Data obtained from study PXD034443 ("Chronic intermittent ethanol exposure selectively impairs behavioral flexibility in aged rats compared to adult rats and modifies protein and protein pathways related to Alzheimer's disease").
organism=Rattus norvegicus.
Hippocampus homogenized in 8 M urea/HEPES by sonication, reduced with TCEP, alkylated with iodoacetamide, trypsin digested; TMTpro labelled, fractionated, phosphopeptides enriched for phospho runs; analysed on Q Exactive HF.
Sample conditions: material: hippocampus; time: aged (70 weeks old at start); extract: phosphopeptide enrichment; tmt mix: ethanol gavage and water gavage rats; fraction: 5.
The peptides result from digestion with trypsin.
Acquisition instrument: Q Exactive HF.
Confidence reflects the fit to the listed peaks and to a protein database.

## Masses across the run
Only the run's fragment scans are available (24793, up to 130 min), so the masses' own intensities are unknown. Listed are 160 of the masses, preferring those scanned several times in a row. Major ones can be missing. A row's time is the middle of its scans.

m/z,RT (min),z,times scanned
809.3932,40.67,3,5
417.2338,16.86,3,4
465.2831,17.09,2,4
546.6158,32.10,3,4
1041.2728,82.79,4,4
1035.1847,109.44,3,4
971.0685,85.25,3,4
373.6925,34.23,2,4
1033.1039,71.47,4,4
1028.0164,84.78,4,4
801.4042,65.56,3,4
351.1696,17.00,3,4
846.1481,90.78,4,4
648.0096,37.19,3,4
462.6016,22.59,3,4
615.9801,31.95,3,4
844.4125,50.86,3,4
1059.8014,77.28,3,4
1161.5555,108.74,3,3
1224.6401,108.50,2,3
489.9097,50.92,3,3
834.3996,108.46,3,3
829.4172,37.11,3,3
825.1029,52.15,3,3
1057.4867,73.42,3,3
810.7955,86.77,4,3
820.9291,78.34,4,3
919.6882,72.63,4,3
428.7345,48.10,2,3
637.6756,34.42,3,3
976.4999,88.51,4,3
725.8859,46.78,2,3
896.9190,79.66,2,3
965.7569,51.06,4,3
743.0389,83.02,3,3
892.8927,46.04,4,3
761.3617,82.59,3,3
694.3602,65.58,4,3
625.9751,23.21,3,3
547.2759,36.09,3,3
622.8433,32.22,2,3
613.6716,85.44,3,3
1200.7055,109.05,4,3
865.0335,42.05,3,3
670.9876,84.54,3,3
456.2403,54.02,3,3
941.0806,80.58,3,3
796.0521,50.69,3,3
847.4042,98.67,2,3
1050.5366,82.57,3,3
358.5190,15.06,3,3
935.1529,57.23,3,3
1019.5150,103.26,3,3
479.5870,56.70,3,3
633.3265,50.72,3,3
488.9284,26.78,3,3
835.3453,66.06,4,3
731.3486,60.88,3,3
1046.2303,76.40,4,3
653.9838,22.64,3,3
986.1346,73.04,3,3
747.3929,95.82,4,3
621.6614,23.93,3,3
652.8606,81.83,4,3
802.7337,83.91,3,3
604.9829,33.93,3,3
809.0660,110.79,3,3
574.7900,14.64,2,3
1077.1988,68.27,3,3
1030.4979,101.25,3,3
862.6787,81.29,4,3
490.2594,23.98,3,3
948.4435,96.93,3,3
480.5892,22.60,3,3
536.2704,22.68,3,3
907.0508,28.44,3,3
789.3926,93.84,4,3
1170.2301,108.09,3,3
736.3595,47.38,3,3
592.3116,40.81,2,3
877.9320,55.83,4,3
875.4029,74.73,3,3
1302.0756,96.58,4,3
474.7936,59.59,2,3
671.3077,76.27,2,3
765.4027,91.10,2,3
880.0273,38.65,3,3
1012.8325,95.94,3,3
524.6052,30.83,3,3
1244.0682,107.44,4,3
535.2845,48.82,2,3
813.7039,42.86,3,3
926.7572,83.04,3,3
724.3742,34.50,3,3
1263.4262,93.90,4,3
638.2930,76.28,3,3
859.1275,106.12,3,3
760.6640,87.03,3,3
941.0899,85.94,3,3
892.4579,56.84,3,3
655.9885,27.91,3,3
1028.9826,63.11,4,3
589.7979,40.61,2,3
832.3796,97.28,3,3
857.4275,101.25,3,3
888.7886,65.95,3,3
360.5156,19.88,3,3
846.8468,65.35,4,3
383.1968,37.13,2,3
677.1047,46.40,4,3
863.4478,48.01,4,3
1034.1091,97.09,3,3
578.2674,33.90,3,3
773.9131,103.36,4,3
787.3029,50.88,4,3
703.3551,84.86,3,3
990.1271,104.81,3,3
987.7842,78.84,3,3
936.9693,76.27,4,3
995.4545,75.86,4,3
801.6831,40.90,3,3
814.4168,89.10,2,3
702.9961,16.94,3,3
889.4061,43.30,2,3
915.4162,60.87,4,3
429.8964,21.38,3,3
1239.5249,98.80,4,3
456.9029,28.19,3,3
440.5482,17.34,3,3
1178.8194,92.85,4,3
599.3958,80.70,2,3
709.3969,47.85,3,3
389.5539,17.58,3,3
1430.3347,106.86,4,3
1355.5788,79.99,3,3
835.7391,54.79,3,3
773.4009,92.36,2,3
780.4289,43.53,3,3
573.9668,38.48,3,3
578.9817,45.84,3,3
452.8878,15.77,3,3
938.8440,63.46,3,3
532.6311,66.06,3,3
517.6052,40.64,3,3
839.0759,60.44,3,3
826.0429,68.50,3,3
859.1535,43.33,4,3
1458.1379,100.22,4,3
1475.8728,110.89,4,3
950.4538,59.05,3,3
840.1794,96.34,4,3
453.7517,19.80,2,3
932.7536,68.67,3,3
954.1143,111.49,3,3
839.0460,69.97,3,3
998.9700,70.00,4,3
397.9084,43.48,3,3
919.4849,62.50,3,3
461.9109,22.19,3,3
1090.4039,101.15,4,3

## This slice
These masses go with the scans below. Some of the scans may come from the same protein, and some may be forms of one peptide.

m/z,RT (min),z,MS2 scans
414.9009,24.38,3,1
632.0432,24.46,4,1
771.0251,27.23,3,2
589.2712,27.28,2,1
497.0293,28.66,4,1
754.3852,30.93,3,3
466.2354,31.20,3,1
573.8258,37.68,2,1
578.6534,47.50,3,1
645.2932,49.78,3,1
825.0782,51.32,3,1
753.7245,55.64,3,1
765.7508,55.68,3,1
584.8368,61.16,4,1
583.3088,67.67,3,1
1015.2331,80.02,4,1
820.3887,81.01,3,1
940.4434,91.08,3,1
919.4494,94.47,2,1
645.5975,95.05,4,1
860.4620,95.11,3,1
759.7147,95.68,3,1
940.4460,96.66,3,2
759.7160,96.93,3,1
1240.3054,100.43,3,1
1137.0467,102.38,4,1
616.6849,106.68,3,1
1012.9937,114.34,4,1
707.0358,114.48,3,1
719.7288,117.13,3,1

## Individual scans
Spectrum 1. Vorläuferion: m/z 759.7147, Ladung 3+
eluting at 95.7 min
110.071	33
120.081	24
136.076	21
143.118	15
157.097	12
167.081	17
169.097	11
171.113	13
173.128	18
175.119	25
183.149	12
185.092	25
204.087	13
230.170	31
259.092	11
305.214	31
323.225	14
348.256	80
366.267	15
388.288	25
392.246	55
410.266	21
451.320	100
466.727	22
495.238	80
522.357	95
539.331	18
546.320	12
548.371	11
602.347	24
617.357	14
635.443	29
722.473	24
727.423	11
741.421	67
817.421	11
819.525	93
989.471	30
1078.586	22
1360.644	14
First choice: (tmtpro)-SPGAS(ph)MN(deam)GLEEPSIAK(tmtpro) (fairly high, 90%)
Protein: F-actin monooxygenase (Mical3, A0A8I6A4K7)
Annotation: 143.118 GL-CO internal | 157.097 PS-CO internal | 167.081 PS-H2O internal | 171.113 GL internal | 185.092 PS internal | 259.092 EE internal | 305.214 cleaved tag | 392.246 b1 | 410.266 y5++ | 451.320 y1 | 522.357 y2 | 546.320 b3 | 617.357 b4 | 635.443 y3 | 722.473 y4 | 817.421 b6-H3PO4 | 819.525 y5 | 989.471 b8-H3PO4 | 1360.644 b11-H3PO4

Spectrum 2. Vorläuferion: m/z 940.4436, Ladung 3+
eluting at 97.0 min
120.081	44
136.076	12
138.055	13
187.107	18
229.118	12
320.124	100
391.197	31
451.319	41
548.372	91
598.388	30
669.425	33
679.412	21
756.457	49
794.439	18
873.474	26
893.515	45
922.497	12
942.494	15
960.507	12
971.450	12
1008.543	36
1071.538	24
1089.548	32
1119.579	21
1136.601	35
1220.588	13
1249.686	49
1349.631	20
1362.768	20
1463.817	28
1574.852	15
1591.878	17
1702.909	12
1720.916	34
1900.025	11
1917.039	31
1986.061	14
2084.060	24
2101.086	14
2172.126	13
First choice: (tmtpro)-SVAS(ph)NQSEMEYSSLQDMPK(tmtpro) (fairly high, 85%); (tmtpro)-S(ph)VASNQSEMEYSSLQDMPK(tmtpro) (very low, 10%)
Protein: Cell cycle and apoptosis regulator 2 (Ccar2, F1LM55)
Annotation for the first candidate: 136.076 imm. Y | 451.319 y1 | 548.372 y2 | 679.412 y3 | 794.439 y4 | 873.474 b6-H3PO4 | 922.497 y5 | 960.507 b7-H3PO4 | 971.450 b6 | 1089.548 b8-H3PO4 | 1220.588 b9-H3PO4 | 1349.631 b10-H3PO4

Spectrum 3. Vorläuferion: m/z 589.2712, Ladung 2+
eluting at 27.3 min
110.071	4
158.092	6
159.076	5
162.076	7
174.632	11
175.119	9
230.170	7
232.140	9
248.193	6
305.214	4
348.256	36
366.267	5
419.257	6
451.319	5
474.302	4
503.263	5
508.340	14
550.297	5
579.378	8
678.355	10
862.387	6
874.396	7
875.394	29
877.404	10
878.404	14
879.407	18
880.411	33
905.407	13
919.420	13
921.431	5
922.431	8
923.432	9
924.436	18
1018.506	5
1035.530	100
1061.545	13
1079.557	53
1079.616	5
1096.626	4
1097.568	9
First choice: (tmtpro)-NMQTS(ph)GR (low, 50%); (tmtpro)-NMQT(ph)SGR (very low, 15%)
Protein: Microtubule-associated protein RP/EB family member 3 (Mapre3, Q5XIT1), if the peptide is right
Annotation for the first candidate: 158.092 y1-NH3 | 175.119 y1 | 232.140 y2 | 305.214 cleaved tag | 419.257 b1 | 550.297 b2 | 678.355 b3

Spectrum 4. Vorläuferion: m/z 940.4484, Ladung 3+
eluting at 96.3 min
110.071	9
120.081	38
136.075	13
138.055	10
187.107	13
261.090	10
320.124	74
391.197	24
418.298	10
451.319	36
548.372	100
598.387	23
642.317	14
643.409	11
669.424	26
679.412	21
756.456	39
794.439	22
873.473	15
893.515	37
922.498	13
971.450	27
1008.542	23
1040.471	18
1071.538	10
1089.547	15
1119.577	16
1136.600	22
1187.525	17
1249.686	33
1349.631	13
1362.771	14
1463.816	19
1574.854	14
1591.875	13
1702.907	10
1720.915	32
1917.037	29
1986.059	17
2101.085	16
The same precursor as scan 2. A modification may sit on another residue here, which would move the fragments between the two sites. Shared peaks include that scan's b6, y1, y2, y3, y4 and y5.
First choice: (tmtpro)-S(ph)VASNQSEMEYSSLQDMPK(tmtpro) (low, 60%); (tmtpro)-SVAS(ph)NQSEMEYSSLQDMPK(tmtpro) (very low, 25%)
Protein: Cell cycle and apoptosis regulator 2 (Ccar2, F1LM55)
Annotation for the first candidate: 136.075 imm. Y | 451.319 y1 | 548.372 y2 | 642.317 b3 | 679.412 y3 | 794.439 y4 | 873.473 b6-H3PO4 | 922.498 y5 | 971.450 b6 | 1040.471 b7-H2O | 1089.547 b8-H3PO4 | 1187.525 b8 | 1349.631 b10-H3PO4

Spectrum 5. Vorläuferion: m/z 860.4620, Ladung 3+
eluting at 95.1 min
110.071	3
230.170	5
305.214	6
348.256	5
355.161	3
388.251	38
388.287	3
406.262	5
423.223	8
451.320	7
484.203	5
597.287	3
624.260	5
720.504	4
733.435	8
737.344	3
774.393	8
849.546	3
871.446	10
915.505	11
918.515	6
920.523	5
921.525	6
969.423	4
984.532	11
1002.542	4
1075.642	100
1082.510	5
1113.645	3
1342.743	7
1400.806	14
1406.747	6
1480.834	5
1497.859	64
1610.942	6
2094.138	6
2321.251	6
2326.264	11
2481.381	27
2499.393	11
First choice: (tmtpro)-T(ph)PEQELPPLDPEEIRK(tmtpro) (high, 99%)
Protein: Ribonucleoprotein PTB-binding 1 (Raver1, Q5XI28)
Annotation: 305.214 cleaved tag | 355.161 PEQ internal | 423.223 PPLD internal | 451.320 y1 | 484.203 PEQE internal | 597.287 PEQEL internal | 720.504 y3 | 849.546 y4 | 871.446 b5-H3PO4 | 969.423 b5 | 984.532 b6-H3PO4 | 1075.642 y6 | 1082.510 b6 | 1400.806 y9 | 1406.747 b10-H3PO4 | 1480.834 y10-NH3 | 1497.859 y10 | 1610.942 y11 | 2094.138 y15

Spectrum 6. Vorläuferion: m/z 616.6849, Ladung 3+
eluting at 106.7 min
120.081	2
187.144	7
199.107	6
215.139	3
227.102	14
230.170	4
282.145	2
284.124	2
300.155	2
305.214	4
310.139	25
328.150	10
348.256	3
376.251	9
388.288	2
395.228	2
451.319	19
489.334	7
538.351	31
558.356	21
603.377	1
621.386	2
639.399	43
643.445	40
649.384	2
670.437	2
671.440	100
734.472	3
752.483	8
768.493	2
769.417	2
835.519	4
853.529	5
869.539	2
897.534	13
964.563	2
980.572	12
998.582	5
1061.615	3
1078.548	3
First choice: (tmtpro)-ALS(ph)LPETLTSK(tmtpro) (high, 99%)
Protein: Unc-79 homolog, NALCN channel complex subunit (Unc79, A0A8I5ZNV0)
Annotation: 187.144 TL-CO internal | 199.107 PE-CO internal | 215.139 TL internal | 227.102 PE internal | 305.214 cleaved tag | 310.139 PET-H2O internal | 328.150 PET internal | 348.256 a1 | 376.251 b1 | 451.319 y1 | 489.334 b2 | 538.351 y2 | 558.356 b3-H3PO4 | 621.386 y3-H2O | 639.399 y3 | 671.440 b4-H3PO4 | 734.472 y4-H2O | 752.483 y4 | 768.493 b5-H3PO4 | 769.417 b4 | 835.519 y5-H2O | 853.529 y5 | 897.534 b6-H3PO4 | 964.563 y6-H2O | 998.582 b7-H3PO4 | 1061.615 y7-H2O | 1078.548 b7-H2O

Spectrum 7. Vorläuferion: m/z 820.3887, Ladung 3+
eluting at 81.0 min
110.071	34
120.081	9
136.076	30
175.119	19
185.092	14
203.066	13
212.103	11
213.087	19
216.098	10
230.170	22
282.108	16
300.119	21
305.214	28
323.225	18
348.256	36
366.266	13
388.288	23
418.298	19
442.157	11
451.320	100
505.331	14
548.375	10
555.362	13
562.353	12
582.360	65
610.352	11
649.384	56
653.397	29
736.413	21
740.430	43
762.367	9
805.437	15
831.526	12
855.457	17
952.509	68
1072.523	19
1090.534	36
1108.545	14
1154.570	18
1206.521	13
First choice: (tmtpro)-LSGSSS(ph)TSDVDSPDSAMK(tmtpro) (low, 55%); (tmtpro)-LSGSSSTS(ph)DVDSPDSAMK(tmtpro) (very low, 25%); (tmtpro)-LSGSSST(ph)SDVDSPDSAMK(tmtpro) (very low, 15%)
Protein: TOG array regulator of axonemal microtubules protein 1 (Togaram1, D3ZW60)
Annotation for the first candidate: 185.092 SP internal | 203.066 SD internal | 213.087 PD internal | 282.108 DSP-H2O internal | 300.119 DSP internal | 305.214 cleaved tag | 418.298 b1 | 451.320 y1 | 505.331 b2 | 562.353 b3 | 582.360 y2 | 649.384 b4 | 653.397 y3 | 736.413 b5 | 740.430 y4 | 805.437 b6-H3PO4 | 855.457 y5 | 952.509 y6 | 1108.545 b9-H3PO4 | 1154.570 y8 | 1206.521 b9

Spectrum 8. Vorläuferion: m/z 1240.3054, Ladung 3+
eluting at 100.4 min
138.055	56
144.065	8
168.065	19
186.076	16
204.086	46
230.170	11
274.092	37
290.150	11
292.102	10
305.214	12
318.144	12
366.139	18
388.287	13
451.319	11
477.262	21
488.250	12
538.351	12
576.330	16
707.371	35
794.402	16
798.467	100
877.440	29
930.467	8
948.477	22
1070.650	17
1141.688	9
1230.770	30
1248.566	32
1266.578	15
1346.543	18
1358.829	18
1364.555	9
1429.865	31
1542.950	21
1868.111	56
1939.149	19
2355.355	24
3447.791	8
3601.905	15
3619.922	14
First choice: (tmtpro)-GDVMST(ph)AC(cam)GTPGYVAPEVLAQK(tmtpro)PYSK(tmtpro) (medium, 80%); (tmtpro)-GDVMSTAC(cam)GT(ph)PGYVAPEVLAQK(tmtpro)PYSK(tmtpro) (very low, 15%)
Protein: calcium/calmodulin-dependent protein kinase (Camk1d, A6JLY7)
Annotation for the first candidate: 305.214 cleaved tag | 318.144 PGY internal | 451.319 y1 | 477.262 b2 | 488.250 PGYVA internal | 538.351 y2 | 576.330 b3 | 707.371 b4 | 794.402 b5 | 798.467 y4 | 877.440 b6-H3PO4 | 948.477 b7-H3PO4 | 1230.770 y5 | 1266.578 b10-H3PO4 | 1346.543 b10-H2O | 1358.829 y6 | 1364.555 b10 | 1429.865 y7 | 1542.950 y8 | 1868.111 y11 | 1939.149 y12 | 2355.355 y16

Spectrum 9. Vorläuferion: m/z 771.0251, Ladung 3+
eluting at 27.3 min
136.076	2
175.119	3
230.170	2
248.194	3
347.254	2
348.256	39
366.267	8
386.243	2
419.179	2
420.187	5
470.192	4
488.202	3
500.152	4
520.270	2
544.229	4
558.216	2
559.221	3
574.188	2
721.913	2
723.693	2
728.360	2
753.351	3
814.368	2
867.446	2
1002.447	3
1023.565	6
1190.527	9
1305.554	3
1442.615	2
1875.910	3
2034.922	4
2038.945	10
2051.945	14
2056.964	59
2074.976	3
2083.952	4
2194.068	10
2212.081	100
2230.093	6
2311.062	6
First choice: (tmtpro)-QIS(ph)RHN(deam)STTSSTSSGGYR (medium, 80%)
Protein: Abl interactor 1 (Abi1, Q9QZM5), if the peptide is right
Annotation: 136.076 imm. Y | 175.119 y1 | 386.243 b4-H3PO4++ | 814.368 y8 | 1002.447 y10 | 1023.565 b6-H3PO4 | 1190.527 y12 | 1305.554 y13 | 1442.615 y14 | 1875.910 b16-H3PO4 | 2311.062 prec

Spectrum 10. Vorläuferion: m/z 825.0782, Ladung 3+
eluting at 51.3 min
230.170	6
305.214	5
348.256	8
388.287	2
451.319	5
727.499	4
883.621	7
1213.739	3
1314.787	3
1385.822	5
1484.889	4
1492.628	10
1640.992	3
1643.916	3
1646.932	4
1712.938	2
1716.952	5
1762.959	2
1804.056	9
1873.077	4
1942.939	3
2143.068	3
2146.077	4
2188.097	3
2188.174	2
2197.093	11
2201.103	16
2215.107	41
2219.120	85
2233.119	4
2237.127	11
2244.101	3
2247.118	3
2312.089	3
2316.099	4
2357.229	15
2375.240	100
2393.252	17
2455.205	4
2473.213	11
First choice: (ac)-GSGGSDS(ph)YRVATSQDK(tmtpro)K(tmtpro) (very low, 35%); (ac)-GSGGS(ph)DSYRVATSQDK(tmtpro)K(tmtpro) (very low, 30%); (ac)-GS(ph)GGSDSYRVATSQDK(tmtpro)K(tmtpro) (very low, 20%)
Protein: Sodium/potassium-transporting ATPase subunit alpha (Atp1a3, A0A8L2QEN5)
Annotation for the first candidate: 305.214 cleaved tag | 451.319 y1 | 883.621 y2 | 1213.739 y5 | 1314.787 y6 | 1385.822 y7 | 1484.889 y8 | 1492.628 b15-H3PO4 | 1640.992 y9 | 1804.056 y10 | 1873.077 y11-H3PO4 | 2473.213 prec

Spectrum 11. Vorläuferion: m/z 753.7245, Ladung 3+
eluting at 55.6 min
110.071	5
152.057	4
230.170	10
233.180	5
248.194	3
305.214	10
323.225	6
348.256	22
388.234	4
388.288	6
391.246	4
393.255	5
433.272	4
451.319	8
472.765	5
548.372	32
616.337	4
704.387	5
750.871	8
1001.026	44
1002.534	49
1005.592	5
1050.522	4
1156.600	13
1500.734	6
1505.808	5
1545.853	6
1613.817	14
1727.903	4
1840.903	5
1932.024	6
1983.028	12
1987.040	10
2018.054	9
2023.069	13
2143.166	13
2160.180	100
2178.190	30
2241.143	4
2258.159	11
First choice: (tmtpro)-QNS(ph)ATRPDNTEIPK(tmtpro) (fairly high, 90%); (tmtpro)-QNSAT(ph)RPDNTEIPK(tmtpro) (very low, 10%)
Protein: Unc-79 homolog, NALCN channel complex subunit (Unc79, A0A8I5ZNV0)
Annotation for the first candidate: 305.214 cleaved tag | 433.272 b1 | 451.319 y1 | 472.765 b6-H3PO4++ | 548.372 y2 | 616.337 b3-H3PO4 | 750.871 b11-H3PO4++ | 1005.592 y6 | 1156.600 b8-H3PO4 | 1500.734 b11-H3PO4 | 1545.853 y11 | 1613.817 b12-H3PO4

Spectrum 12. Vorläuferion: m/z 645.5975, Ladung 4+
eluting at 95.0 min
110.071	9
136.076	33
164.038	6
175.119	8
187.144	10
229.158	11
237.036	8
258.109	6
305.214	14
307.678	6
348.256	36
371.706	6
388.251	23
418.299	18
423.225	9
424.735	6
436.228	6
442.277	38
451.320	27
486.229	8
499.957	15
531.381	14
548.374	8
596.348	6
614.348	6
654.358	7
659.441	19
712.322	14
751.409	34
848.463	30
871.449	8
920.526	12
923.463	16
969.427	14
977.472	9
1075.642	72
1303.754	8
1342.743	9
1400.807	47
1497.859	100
Same neutral mass as scan 5, in a different charge state and at about the same time. Recurring here: scan 5's b5, y1, y6, y9 and y10.
First choice: (tmtpro)-T(ph)PEQELPPLDPEEIRK(tmtpro) (high, 99%)
Protein: Ribonucleoprotein PTB-binding 1 (Raver1, Q5XI28)
Annotation: 258.109 EQ internal | 305.214 cleaved tag | 423.225 PPLD internal | 451.320 y1 | 486.229 b1 | 499.957 y10+++ | 614.348 b3-H3PO4 | 712.322 b3 | 871.449 b5-H3PO4 | 969.427 b5 | 1075.642 y6 | 1303.754 y8 | 1400.807 y9 | 1497.859 y10

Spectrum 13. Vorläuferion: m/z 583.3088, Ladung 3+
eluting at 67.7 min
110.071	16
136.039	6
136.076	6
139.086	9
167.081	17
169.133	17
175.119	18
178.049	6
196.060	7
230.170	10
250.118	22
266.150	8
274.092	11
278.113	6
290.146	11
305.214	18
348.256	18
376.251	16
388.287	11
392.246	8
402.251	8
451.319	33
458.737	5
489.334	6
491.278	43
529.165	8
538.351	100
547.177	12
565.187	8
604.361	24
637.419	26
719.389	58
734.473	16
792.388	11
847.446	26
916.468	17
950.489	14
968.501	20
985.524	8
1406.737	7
First choice: (tmtpro)-ADIDQS(ph)PVSK(tmtpro) (high, 99%)
Protein: Peptidyl-prolyl cis-trans isomerase G (Ppig, O55035)
Annotation: 305.214 cleaved tag | 348.256 a1 | 376.251 b1 | 402.251 y5-H3PO4++ | 451.319 y1 | 491.278 b2 | 538.351 y2 | 604.361 b3 | 637.419 y3 | 719.389 b4 | 734.473 y4 | 847.446 b5 | 916.468 b6-H3PO4

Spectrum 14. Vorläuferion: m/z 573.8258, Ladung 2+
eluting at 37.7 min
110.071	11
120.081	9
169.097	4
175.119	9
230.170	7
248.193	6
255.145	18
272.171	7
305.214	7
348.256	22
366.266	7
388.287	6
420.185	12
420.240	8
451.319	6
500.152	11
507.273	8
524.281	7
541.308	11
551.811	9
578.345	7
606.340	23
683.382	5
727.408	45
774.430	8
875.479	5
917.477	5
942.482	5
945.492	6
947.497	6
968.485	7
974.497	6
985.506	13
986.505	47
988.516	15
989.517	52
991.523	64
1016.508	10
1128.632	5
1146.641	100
First choice: (tmtpro)-DSVPATPR (high, 99%)
Protein: Isoaspartyl peptidase/L-asparaginase (Asrgl1, Q8VI04)
Annotation: 175.119 y1 | 255.145 y2-NH3 | 272.171 y2 | 305.214 cleaved tag | 420.240 b1 | 507.273 b2 | 524.281 y5-NH3 | 541.308 y5 | 578.345 a3 | 606.340 b3 | 727.408 y7 | 774.430 b5 | 875.479 b6 | 1146.641 prec

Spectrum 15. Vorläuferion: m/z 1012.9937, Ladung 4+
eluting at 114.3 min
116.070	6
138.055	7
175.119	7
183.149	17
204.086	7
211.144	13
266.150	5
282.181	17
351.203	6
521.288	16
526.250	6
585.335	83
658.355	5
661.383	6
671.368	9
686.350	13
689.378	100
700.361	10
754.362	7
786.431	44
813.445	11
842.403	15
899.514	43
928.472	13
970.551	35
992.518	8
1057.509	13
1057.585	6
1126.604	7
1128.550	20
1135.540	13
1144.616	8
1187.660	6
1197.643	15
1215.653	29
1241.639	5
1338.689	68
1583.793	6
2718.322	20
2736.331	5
First choice: (tmtpro)-SEPAPLASSAPPAGS(ph)LYSSPVN(deam)SSAPLAEDIDPELAR (medium, 65%); (tmtpro)-SEPAPLASSAPPAGSLYSS(ph)PVNSSAPLAEDIDPELAR selected as M+1 (very low, 15%)
Protein: Hepatocyte growth factor-regulated tyrosine kinase substrate (Hgs, Q9JJ50), if the peptide is right
Annotation for the first candidate: 175.119 y1 | 183.149 PL-CO internal | 211.144 PL internal | 266.150 PAP internal | 282.181 APL internal | 521.288 b2 | 526.250 PLAED internal | 585.335 y5 | 661.383 a4 | 671.368 b4-H2O | 689.378 b4 | 700.361 y6 | 786.431 b5 | 813.445 y7 | 899.514 b6 | 928.472 y8 | 970.551 b7 | 1057.509 y9 | 1057.585 b8 | 1126.604 b9-H2O | 1128.550 y10 | 1144.616 b9 | 1187.660 a10 | 1197.643 b10-H2O | 1215.653 b10 | 1241.639 y11 | 1338.689 y12 | 1583.793 y15 | 2736.331 y27-H3PO4

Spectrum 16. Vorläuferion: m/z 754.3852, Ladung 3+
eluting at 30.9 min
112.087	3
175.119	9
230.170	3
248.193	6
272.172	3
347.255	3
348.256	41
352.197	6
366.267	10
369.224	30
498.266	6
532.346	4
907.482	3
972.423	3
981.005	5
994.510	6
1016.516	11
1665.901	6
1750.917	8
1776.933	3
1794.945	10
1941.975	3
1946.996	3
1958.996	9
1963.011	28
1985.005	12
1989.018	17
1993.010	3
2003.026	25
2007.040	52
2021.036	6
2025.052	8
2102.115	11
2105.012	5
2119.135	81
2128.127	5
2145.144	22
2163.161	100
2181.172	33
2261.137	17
First choice: (tmtpro)-RK(tmtpro)TS(ph)QSEEEEPPR (medium, 65%); (tmtpro)-RK(tmtpro)T(ph)SQSEEEEPPR (very low, 20%)
Protein: F-actin monooxygenase (Mical3, A0A8I6A4K7)
Annotation for the first candidate: 112.087 imm. R-NH3 | 175.119 y1 | 272.172 y2 | 352.197 y3-NH3 | 369.224 y3 | 498.266 y4 | 532.346 b4-H3PO4++ | 972.423 y8 | 1665.901 b9-H3PO4 | 1794.945 b10-H3PO4 | 2261.137 prec

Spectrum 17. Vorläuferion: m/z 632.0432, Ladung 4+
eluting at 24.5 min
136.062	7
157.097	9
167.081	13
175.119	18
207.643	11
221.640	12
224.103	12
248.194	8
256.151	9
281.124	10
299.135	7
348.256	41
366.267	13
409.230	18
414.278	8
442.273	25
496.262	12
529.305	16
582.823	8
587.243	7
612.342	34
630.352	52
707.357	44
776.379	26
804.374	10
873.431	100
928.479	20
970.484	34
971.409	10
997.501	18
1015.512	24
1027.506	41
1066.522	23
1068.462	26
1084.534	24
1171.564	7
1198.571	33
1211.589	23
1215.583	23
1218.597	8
First choice: (tmtpro)-HSTPSNSSNPSGPPS(ph)PNSPHR (high, 99%)
Protein: Serine/threonine-protein kinase MRCK beta (Cdc42bpb, Q7TT49)
Annotation: 175.119 y1 | 221.640 b1++ | 256.151 b2-H2O++ | 281.124 PSN-H2O internal | 299.135 PSN internal | 409.230 y3 | 414.278 a1 | 442.273 b1 | 496.262 y4 | 529.305 b2 | 587.243 PSNSSN internal | 612.342 b3-H2O | 630.352 b3 | 707.357 y6 | 776.379 y7-H3PO4 | 873.431 y8-H3PO4 | 928.479 b6 | 970.484 y9-H3PO4 | 971.409 y8 | 997.501 b7-H2O | 1015.512 b7 | 1027.506 y10-H3PO4 | 1068.462 y9 | 1084.534 b8-H2O | 1198.571 b9-H2O | 1211.589 y12-H3PO4

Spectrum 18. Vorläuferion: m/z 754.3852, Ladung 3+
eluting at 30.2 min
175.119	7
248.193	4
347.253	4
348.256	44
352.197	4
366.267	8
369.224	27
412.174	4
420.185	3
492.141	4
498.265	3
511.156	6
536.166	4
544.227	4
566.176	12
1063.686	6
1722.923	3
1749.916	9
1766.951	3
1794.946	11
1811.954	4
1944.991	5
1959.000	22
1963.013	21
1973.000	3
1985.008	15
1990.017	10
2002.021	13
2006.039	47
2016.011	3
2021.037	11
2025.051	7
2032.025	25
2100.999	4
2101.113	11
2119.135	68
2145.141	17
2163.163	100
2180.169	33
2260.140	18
First choice: (tmtpro)-RK(tmtpro)TSQS(ph)EEEEPPR (low, 45%); (tmtpro)-RK(tmtpro)TS(ph)QSEEEEPPR (very low, 35%); (tmtpro)-RK(tmtpro)T(ph)SQSEEEEPPR (very low, 10%)
Protein: F-actin monooxygenase (Mical3, A0A8I6A4K7)
Annotation for the first candidate: 175.119 y1 | 352.197 y3-NH3 | 369.224 y3 | 498.265 y4 | 1063.686 b4-H2O | 1794.946 b10-H3PO4

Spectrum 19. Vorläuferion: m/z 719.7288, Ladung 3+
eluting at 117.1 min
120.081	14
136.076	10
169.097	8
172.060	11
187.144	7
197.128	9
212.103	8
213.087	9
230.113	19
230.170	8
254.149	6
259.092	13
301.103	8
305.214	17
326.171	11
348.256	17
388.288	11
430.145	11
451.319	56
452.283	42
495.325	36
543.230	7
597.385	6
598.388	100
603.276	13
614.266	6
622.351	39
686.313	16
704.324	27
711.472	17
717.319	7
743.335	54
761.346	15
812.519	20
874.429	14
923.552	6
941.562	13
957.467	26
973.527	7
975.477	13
First choice: (tmtpro)-FC(triox)TGLTQIETLFK(tmtpro) (fairly high, 90%)
Protein: Creatine kinase B-type (Ckb, P07335)
Annotation: 120.081 imm. F | 212.103 TQ-H2O internal | 230.113 TQ internal | 305.214 cleaved tag | 451.319 y1 | 452.283 b1 | 598.388 y2 | 603.276 b2 | 686.313 b3-H2O | 704.324 b3 | 711.472 y3 | 743.335 b4-H2O | 761.346 b4 | 812.519 y4 | 874.429 b5 | 923.552 y5-H2O | 941.562 y5 | 957.467 b6-H2O | 975.477 b6

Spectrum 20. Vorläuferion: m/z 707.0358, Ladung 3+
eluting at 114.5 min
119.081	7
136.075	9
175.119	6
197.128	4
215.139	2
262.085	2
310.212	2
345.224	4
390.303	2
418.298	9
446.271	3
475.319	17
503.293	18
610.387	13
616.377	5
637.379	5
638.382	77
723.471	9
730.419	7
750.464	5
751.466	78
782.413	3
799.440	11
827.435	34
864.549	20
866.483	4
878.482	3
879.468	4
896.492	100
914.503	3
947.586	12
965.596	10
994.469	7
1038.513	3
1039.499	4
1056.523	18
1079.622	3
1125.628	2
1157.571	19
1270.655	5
First choice: (tmtpro)-LGYILTC(cam)PS(ph)NLGTGLR (high, 99%)
Protein: Creatine kinase B-type (Ckb, P07335) (or a close relative)
Annotation: 136.075 imm. Y | 175.119 y1 | 197.128 LT-H2O internal | 215.139 LT internal | 262.085 TC(cam) internal | 345.224 y3 | 390.303 a1 | 418.298 b1 | 446.271 y4 | 475.319 b2 | 503.293 y5 | 610.387 a3 | 616.377 y6 | 638.382 b3 | 723.471 a4 | 730.419 y7 | 751.466 b4 | 799.440 y8-H3PO4 | 864.549 b5 | 896.492 y9-H3PO4 | 947.586 b6-H2O | 965.596 b6 | 994.469 y9 | 1056.523 y10-H3PO4 | 1125.628 b7 | 1157.571 y11-H3PO4 | 1270.655 y12-H3PO4

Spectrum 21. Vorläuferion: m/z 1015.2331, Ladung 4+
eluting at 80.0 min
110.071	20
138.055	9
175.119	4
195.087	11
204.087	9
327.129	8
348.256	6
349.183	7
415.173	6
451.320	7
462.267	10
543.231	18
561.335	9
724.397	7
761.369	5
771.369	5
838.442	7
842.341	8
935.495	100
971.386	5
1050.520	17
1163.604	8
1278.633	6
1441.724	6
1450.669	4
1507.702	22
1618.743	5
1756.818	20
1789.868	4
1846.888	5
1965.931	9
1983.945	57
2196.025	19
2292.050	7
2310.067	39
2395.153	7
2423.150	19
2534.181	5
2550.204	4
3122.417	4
First choice: HGGYQPSDEHK(tmtpro)TDLNPDNLQGGDDLDPNYVLSSR (high, 99%)
Protein: Creatine kinase B-type (Ckb, P07335)
Annotation: 110.071 imm. H | 175.119 y1 | 195.087 b2 | 327.129 NPD internal | 349.183 y3 | 415.173 b4 | 462.267 y4 | 543.231 b5 | 561.335 y5 | 724.397 y6 | 838.442 y7 | 842.341 b8 | 935.495 y8 | 971.386 b9 | 1050.520 y9 | 1163.604 y10 | 1278.633 y11 | 1450.669 y13 | 1507.702 y14 | 1618.743 y15-NH3 | 1756.818 b13 | 1965.931 b15-H2O | 1983.945 b15 | 2196.025 b17 | 2292.050 b18-H2O | 2310.067 b18 | 2395.153 a19 | 2423.150 b19 | 2534.181 b20-NH3

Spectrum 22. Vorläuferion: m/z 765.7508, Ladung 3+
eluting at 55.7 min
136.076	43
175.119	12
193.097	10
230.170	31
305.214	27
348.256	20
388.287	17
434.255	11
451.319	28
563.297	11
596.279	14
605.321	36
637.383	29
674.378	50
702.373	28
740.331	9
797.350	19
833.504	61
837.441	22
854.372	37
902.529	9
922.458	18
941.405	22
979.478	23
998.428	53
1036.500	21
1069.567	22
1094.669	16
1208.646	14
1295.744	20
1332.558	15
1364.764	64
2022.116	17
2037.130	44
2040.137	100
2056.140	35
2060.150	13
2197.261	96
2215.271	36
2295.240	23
First choice: (tmtpro)-EEVK(tmtpro)SNS(ph)PVGEK(tmtpro) (high, 98%)
Protein: Zinc finger, MYND-type containing 8 (Zmynd8, A0A8I5XZV4)
Annotation: 305.214 cleaved tag | 434.255 b1 | 451.319 y1 | 563.297 b2 | 637.383 y3 | 833.504 y5 | 902.529 y6-H3PO4 | 1094.669 b4 | 1295.744 b6 | 1364.764 b7-H3PO4 | 2295.240 prec

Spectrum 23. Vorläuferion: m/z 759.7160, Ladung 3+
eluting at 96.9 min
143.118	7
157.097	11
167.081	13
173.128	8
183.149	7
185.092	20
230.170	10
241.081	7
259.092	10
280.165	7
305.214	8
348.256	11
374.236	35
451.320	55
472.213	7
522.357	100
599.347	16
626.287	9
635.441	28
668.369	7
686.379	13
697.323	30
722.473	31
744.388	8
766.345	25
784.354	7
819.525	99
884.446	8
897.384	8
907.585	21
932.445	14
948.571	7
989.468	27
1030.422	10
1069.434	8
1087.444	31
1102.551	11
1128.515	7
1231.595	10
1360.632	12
The same precursor as scan 1. A modification may sit on another residue here, which would move the fragments between the two sites. The peaks in common include scan 1's y1, y2, y3, y4 and y5.
First choice: (tmtpro)-S(ph)PGASMN(deam)GLEEPSIAK(tmtpro) (fairly high, 90%)
Protein: F-actin monooxygenase (Mical3, A0A8I6A4K7)
Annotation: 157.097 PS-CO internal | 167.081 PS-H2O internal | 185.092 PS internal | 241.081 EE-H2O internal | 259.092 EE internal | 305.214 cleaved tag | 451.320 y1 | 472.213 b1 | 522.357 y2 | 599.347 b4-H3PO4 | 626.287 b3 | 635.441 y3 | 686.379 b5-H3PO4 | 697.323 b4 | 722.473 y4 | 766.345 b5-H2O | 784.354 b5 | 819.525 y5 | 897.384 b6-H2O | 932.445 b7-H3PO4 | 948.571 y6 | 989.468 b8-H3PO4 | 1030.422 b7 | 1069.434 b8-H2O | 1087.444 b8 | 1102.551 b9-H3PO4 | 1231.595 b10-H3PO4 | 1360.632 b11-H3PO4

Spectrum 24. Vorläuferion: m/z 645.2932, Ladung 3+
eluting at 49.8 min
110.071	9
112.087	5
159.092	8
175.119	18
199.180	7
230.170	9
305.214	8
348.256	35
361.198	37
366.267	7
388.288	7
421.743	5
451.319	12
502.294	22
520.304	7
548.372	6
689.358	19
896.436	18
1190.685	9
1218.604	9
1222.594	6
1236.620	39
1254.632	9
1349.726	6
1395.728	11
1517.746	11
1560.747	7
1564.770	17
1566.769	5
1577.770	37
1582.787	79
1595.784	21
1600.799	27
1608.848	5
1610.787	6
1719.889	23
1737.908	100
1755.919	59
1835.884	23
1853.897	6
First choice: (tmtpro)-GAS(ph)PSRHS(ph)ISEWR (low, 40%); (tmtpro)-GAS(ph)PSRHSIS(ph)EWR (very low, 30%); (tmtpro)-GASPS(ph)RHS(ph)ISEWR (very low, 10%); (tmtpro)-GASPS(ph)RHSIS(ph)EWR (very low, 5%)
Protein: Phosphatidylinositol transfer protein, membrane-associated 2 (Pitpnm2, A0A8I6AUE0)
Annotation for the first candidate: 110.071 imm. H | 112.087 imm. R-NH3 | 159.092 imm. W | 175.119 y1 | 305.214 cleaved tag | 361.198 y2 | 421.743 b6-H3PO4++ | 502.294 b3-H3PO4 | 896.436 y7-H3PO4 | 1236.620 y10-H3PO4

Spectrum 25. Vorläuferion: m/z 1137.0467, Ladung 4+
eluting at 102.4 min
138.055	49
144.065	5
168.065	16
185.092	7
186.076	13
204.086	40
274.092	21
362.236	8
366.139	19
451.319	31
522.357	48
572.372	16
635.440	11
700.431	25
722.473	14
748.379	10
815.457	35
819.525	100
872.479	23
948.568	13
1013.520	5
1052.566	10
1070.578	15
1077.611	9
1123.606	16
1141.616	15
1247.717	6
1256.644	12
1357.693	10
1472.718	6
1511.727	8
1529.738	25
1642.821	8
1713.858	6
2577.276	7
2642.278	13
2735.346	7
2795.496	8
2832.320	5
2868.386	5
Against scan 23, the neutral mass is about 2268.03 Da heavier. Recurring here: scan 23's y1, y2, y3, y4, y5 and y6.
First choice: (tmtpro)-GPLQDGPTADTN(deam)GLASAAT(ph)SSAERSPGASMNGLEEPSIAK(tmtpro) (fairly high, 90%)
Protein: F-actin monooxygenase (Mical3, A0A8I6A4K7)
Annotation: 185.092 SP internal | 362.236 b1 | 451.319 y1 | 522.357 y2 | 572.372 b3 | 635.440 y3 | 700.431 b4 | 722.473 y4 | 815.457 b5 | 819.525 y5 | 872.479 b6 | 948.568 y6 | 1052.566 b8-H2O | 1070.578 b8 | 1077.611 y7 | 1123.606 b9-H2O | 1141.616 b9 | 1247.717 y9 | 1256.644 b10 | 1357.693 b11 | 1472.718 b12 | 1511.727 b13-H2O | 1529.738 b13 | 1642.821 b14 | 1713.858 b15 | 2832.320 y25 | 2868.386 b28-H3PO4

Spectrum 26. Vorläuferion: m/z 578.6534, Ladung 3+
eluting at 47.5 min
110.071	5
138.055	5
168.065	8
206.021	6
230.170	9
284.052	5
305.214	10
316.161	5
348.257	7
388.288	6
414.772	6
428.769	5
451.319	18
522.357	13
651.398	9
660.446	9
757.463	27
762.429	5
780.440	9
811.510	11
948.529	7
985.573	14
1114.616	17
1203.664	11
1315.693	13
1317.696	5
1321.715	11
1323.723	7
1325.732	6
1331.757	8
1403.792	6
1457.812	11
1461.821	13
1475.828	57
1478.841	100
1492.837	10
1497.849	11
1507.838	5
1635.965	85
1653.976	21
First choice: (tmtpro)-RQVS(ph)VEEAK(tmtpro) (high, 99%)
Protein: Ras-related protein Ral-A (Rala, P63322)
Annotation: 305.214 cleaved tag | 428.769 b5-H3PO4++ | 451.319 y1 | 522.357 y2 | 651.398 y3 | 660.446 a3 | 757.463 b4-H3PO4 | 762.429 y4-H2O | 780.440 y4 | 948.529 y6-H3PO4 | 985.573 b6-H3PO4 | 1114.616 b7-H3PO4

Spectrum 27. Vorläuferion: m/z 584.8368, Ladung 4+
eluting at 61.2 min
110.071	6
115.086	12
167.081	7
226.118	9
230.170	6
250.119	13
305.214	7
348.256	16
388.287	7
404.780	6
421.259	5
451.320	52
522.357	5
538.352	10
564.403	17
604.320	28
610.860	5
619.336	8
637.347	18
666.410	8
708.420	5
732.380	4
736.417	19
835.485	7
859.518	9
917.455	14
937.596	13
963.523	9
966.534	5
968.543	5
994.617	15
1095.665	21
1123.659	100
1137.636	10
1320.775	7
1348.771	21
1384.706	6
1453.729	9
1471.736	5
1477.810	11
First choice: (tmtpro)-K(tmtpro)AEGEPQEES(-h2o)PLK(tmtpro) (medium, 65%); (tmtpro)-K(tmtpro)AEGEPQEE(-h2o)SPLK(tmtpro) (very low, 20%)
Protein: Mitochondrial fission regulator (Q7TP73)
Annotation for the first candidate: 167.081 S(-h2o)P internal | 226.118 PQ internal | 305.214 cleaved tag | 404.780 b2++ | 421.259 y5-H2O++ | 451.320 y1 | 564.403 y2 | 610.860 b6++ | 859.518 y5 | 937.596 b3 | 994.617 b4 | 1095.665 a5 | 1123.659 b5 | 1320.775 a7 | 1348.771 b7 | 1477.810 b8

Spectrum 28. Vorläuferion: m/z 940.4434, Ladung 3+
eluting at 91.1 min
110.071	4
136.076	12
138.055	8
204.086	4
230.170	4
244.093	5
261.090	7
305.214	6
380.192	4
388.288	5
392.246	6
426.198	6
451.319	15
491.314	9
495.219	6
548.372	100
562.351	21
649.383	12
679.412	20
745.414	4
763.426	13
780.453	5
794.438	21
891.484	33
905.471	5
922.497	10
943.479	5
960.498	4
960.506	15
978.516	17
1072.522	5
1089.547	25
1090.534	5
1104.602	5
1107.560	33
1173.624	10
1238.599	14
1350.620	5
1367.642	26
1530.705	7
The same precursor as scan 2, but 6 min earlier. A modification may sit on another residue here, which would move the fragments between the two sites. The peaks in common include scan 2's y1, y2, y3, y4 and y5.
First choice: (tmtpro)-SVASNQSEMEYSS(ph)LQDMPK(tmtpro) (fairly high, 85%); (tmtpro)-SVASNQSEMEYS(ph)SLQDMPK(tmtpro) (very low, 15%)
Protein: Cell cycle and apoptosis regulator 2 (Ccar2, F1LM55)
Annotation for the first candidate: 136.076 imm. Y | 244.093 QD internal | 261.090 EM internal | 305.214 cleaved tag | 392.246 b1 | 451.319 y1 | 491.314 b2 | 548.372 y2 | 562.351 b3 | 649.383 b4 | 679.412 y3 | 745.414 b5-H2O | 763.426 b5 | 794.438 y4 | 891.484 b6 | 905.471 y5-NH3 | 922.497 y5 | 960.506 b7-H2O | 978.516 b7 | 1089.547 b8-H2O | 1090.534 b8-NH3 | 1104.602 y7-H3PO4 | 1107.560 b8 | 1238.599 b9 | 1350.620 b10-NH3 | 1367.642 b10 | 1530.705 b11

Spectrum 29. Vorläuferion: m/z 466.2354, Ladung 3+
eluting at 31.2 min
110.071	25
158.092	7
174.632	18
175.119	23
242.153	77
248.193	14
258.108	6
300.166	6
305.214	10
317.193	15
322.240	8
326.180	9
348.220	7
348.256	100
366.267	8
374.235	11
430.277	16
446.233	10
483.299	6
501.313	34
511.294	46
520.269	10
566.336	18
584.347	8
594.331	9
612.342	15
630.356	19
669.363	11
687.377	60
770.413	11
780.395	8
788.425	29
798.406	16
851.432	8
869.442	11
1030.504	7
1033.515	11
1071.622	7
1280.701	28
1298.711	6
First choice: (tmtpro)-S(ph)HTGEAIAAR (high, 99%)
Protein: Bcl2-like 13 (Bcl2l13, A0A8I6ABQ2)
Annotation: 110.071 imm. H | 158.092 y1-NH3 | 175.119 y1 | 258.108 GEA internal | 300.166 y3-NH3 | 305.214 cleaved tag | 317.193 y3 | 430.277 y4 | 501.313 y5 | 511.294 b2-H3PO4 | 612.342 b3-H3PO4 | 630.356 y6 | 669.363 b4-H3PO4 | 687.377 y7 | 770.413 y8-H2O | 788.425 y8 | 798.406 b5-H3PO4 | 869.442 b6-H3PO4

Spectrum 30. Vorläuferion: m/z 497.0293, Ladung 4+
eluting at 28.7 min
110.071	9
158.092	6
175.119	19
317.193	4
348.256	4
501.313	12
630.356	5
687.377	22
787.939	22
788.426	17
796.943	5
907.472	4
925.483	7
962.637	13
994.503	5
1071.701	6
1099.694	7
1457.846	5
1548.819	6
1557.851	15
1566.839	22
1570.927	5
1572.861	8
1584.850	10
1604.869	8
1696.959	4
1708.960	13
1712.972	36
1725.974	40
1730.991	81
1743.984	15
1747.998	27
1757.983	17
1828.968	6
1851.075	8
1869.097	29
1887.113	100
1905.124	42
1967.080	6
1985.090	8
Against scan 29, the neutral mass is about 588.40 Da heavier. The peaks in common include scan 29's y1, y3, y5, y6, y7 and y8.
First choice: (tmtpro)-RK(tmtpro)S(ph)HTGEAIAAR (high, 99%)
Protein: Bcl2-like 13 (Bcl2l13, A0A8I6ABQ2)
Annotation: 110.071 imm. H | 158.092 y1-NH3 | 175.119 y1 | 317.193 y3 | 501.313 y5 | 630.356 y6 | 687.377 y7 | 788.426 y8 | 907.472 y9-H2O | 925.483 y9 | 962.637 b3-H3PO4 | 994.503 y10-H3PO4 | 1099.694 b4-H3PO4 | 1457.846 b8-H3PO4 | 1570.927 b9-H3PO4 | 1985.090 prec

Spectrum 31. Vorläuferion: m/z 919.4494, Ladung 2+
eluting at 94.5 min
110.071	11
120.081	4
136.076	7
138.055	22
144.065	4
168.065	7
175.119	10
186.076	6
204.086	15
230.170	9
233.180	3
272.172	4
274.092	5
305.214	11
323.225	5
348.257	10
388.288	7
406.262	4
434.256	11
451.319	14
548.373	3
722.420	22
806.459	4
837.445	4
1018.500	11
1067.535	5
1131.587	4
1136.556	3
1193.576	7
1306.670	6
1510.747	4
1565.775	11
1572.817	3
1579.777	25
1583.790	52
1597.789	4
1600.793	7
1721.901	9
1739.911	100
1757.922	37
First choice: (tmtpro)-ELGS(ph)TEDIYLASR (fairly high, 95%)
Protein: Dishevelled associated activator of morphogenesis 2 (Daam2, A0A0G2K988)
Annotation: 136.076 imm. Y | 175.119 y1 | 305.214 cleaved tag | 406.262 a1 | 434.256 b1 | 722.420 y6 | 837.445 y7 | 1018.500 b7-H3PO4 | 1067.535 y9 | 1131.587 b8-H3PO4 | 1136.556 y10-H3PO4 | 1193.576 y11-H3PO4 | 1306.670 y12-H3PO4

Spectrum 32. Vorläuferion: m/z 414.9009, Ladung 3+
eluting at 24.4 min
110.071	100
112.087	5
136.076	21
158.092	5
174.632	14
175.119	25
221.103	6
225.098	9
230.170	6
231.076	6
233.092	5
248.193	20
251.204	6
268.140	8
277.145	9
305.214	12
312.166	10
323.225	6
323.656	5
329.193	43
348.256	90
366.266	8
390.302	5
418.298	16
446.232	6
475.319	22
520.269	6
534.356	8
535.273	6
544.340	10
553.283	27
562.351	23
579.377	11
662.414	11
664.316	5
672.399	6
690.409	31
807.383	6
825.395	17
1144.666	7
First choice: (tmtpro)-LGSQHSPGR (high, 99%)
Protein: Abl interactor 1 (Abi1, Q9QZM5)
Annotation: 110.071 imm. H | 112.087 imm. R-NH3 | 158.092 y1-NH3 | 175.119 y1 | 225.098 HS internal | 268.140 y5-H2O++ | 277.145 y5++ | 305.214 cleaved tag | 312.166 y3-NH3 | 329.193 y3 | 390.302 a1 | 418.298 b1 | 475.319 b2 | 534.356 a3 | 535.273 y5-H2O | 544.340 b3-H2O | 553.283 y5 | 562.351 b3 | 662.414 a4 | 664.316 y6-NH3 | 672.399 b4-H2O | 690.409 b4 | 807.383 y8-H2O | 825.395 y8

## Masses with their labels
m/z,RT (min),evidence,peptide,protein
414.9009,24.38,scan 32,(tmtpro)-LGSQHSPGR,Abi1
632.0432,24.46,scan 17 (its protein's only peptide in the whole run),(tmtpro)-HSTPSNSSNPSGPPS(ph)PNSPHR,Cdc42bpb (rests on one peptide)
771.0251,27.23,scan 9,(tmtpro)-QIS(ph)RHN(deam)STTSSTSSGGYR (uncertain),"Abi1, if the peptide is right"
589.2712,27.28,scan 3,(tmtpro)-NMQTS(ph)GR (uncertain),"Mapre3, if the peptide is right"
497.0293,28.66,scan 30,(tmtpro)-RK(tmtpro)S(ph)HTGEAIAAR,Bcl2l13
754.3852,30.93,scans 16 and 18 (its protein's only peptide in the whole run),(tmtpro)-RK(tmtpro)TS(ph)QSEEEEPPR (site uncertain),Mical3 (rests on one peptide)
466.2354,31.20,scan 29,(tmtpro)-S(ph)HTGEAIAAR,Bcl2l13
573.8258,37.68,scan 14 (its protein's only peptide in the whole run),(tmtpro)-DSVPATPR,Asrgl1 (rests on one peptide)
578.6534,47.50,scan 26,(tmtpro)-RQVS(ph)VEEAK(tmtpro),Rala
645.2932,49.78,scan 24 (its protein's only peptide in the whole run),(tmtpro)-GAS(ph)PSRHS(ph)ISEWR (site uncertain),Pitpnm2 (rests on one peptide)
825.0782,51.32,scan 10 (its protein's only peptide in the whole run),(ac)-GSGGSDS(ph)YRVATSQDK(tmtpro)K(tmtpro) (site uncertain),Atp1a3 (rests on one peptide)
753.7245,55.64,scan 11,(tmtpro)-QNS(ph)ATRPDNTEIPK(tmtpro) (site uncertain),Unc79
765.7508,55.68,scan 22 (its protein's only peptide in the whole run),(tmtpro)-EEVK(tmtpro)SNS(ph)PVGEK(tmtpro),Zmynd8 (rests on one peptide)
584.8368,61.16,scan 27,(tmtpro)-K(tmtpro)AEGEPQEES(-h2o)PLK(tmtpro) (site uncertain),Mitochondrial fission regulator (Q7TP73)
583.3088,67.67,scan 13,(tmtpro)-ADIDQS(ph)PVSK(tmtpro),Ppig
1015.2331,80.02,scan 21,HGGYQPSDEHK(tmtpro)TDLNPDNLQGGDDLDPNYVLSSR,Ckb
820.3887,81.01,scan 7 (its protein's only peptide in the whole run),(tmtpro)-LSGSSS(ph)TSDVDSPDSAMK(tmtpro) (site uncertain),Togaram1 (rests on one peptide)
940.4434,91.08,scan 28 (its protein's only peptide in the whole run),(tmtpro)-SVASNQSEMEYSS(ph)LQDMPK(tmtpro) (site uncertain),Ccar2 (rests on one peptide)
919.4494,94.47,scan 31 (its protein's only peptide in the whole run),(tmtpro)-ELGS(ph)TEDIYLASR,Daam2 (rests on one peptide)
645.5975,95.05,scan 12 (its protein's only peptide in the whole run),(tmtpro)-T(ph)PEQELPPLDPEEIRK(tmtpro),Raver1 (rests on one peptide)
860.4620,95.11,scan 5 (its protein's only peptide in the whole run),(tmtpro)-T(ph)PEQELPPLDPEEIRK(tmtpro),Raver1 (rests on one peptide)
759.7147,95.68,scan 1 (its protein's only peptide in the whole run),(tmtpro)-SPGAS(ph)MN(deam)GLEEPSIAK(tmtpro),Mical3 (rests on one peptide)
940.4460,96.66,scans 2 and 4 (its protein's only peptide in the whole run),(tmtpro)-SVAS(ph)NQSEMEYSSLQDMPK(tmtpro) (site uncertain),Ccar2 (rests on one peptide)
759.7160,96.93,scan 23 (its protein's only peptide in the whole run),(tmtpro)-S(ph)PGASMN(deam)GLEEPSIAK(tmtpro),Mical3 (rests on one peptide)
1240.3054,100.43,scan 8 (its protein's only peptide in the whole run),(tmtpro)-GDVMST(ph)AC(cam)GTPGYVAPEVLAQK(tmtpro)PYSK(tmtpro) (site uncertain),Camk1d (rests on one peptide)
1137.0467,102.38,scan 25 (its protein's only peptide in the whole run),(tmtpro)-GPLQDGPTADTN(deam)GLASAAT(ph)SSAERSPGASMNGLEEPSIAK(tmtpro),Mical3 (rests on one peptide)
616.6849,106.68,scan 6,(tmtpro)-ALS(ph)LPETLTSK(tmtpro),Unc79
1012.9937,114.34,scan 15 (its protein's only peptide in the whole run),(tmtpro)-SEPAPLASSAPPAGS(ph)LYSSPVN(deam)SSAPLAEDIDPELAR (uncertain),"Hgs, if the peptide is right (rests on one peptide)"
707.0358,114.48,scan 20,(tmtpro)-LGYILTC(cam)PS(ph)NLGTGLR,Ckb (or a close relative)
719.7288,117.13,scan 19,(tmtpro)-FC(triox)TGLTQIETLFK(tmtpro),Ckb

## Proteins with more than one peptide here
- Scans 1, 16, 18, 23 and 25: 3 peptides of F-actin monooxygenase (Mical3, A0A8I6A4K7). These scans cover residues 682-694 and 995-1034 of its 2200 residues.
- Scans 6 and 11: 2 peptides of Unc-79 homolog, NALCN channel complex subunit (Unc79, A0A8I5ZNV0). These scans cover residues 1267-1277 and 1628-1641 of its 2707 residues.
- Scans 19, 20 and 21: 3 peptides of Creatine kinase B-type (Ckb, P07335). These scans cover residues 97-130, 253-265 and 277-292 of its 381 residues. 1 of the peptides could also come from a close relative.
- Scans 29 and 30: 2 peptides of Bcl2-like 13 (Bcl2l13, A0A8I6ABQ2). These scans cover residues 385-396 of its 444 residues.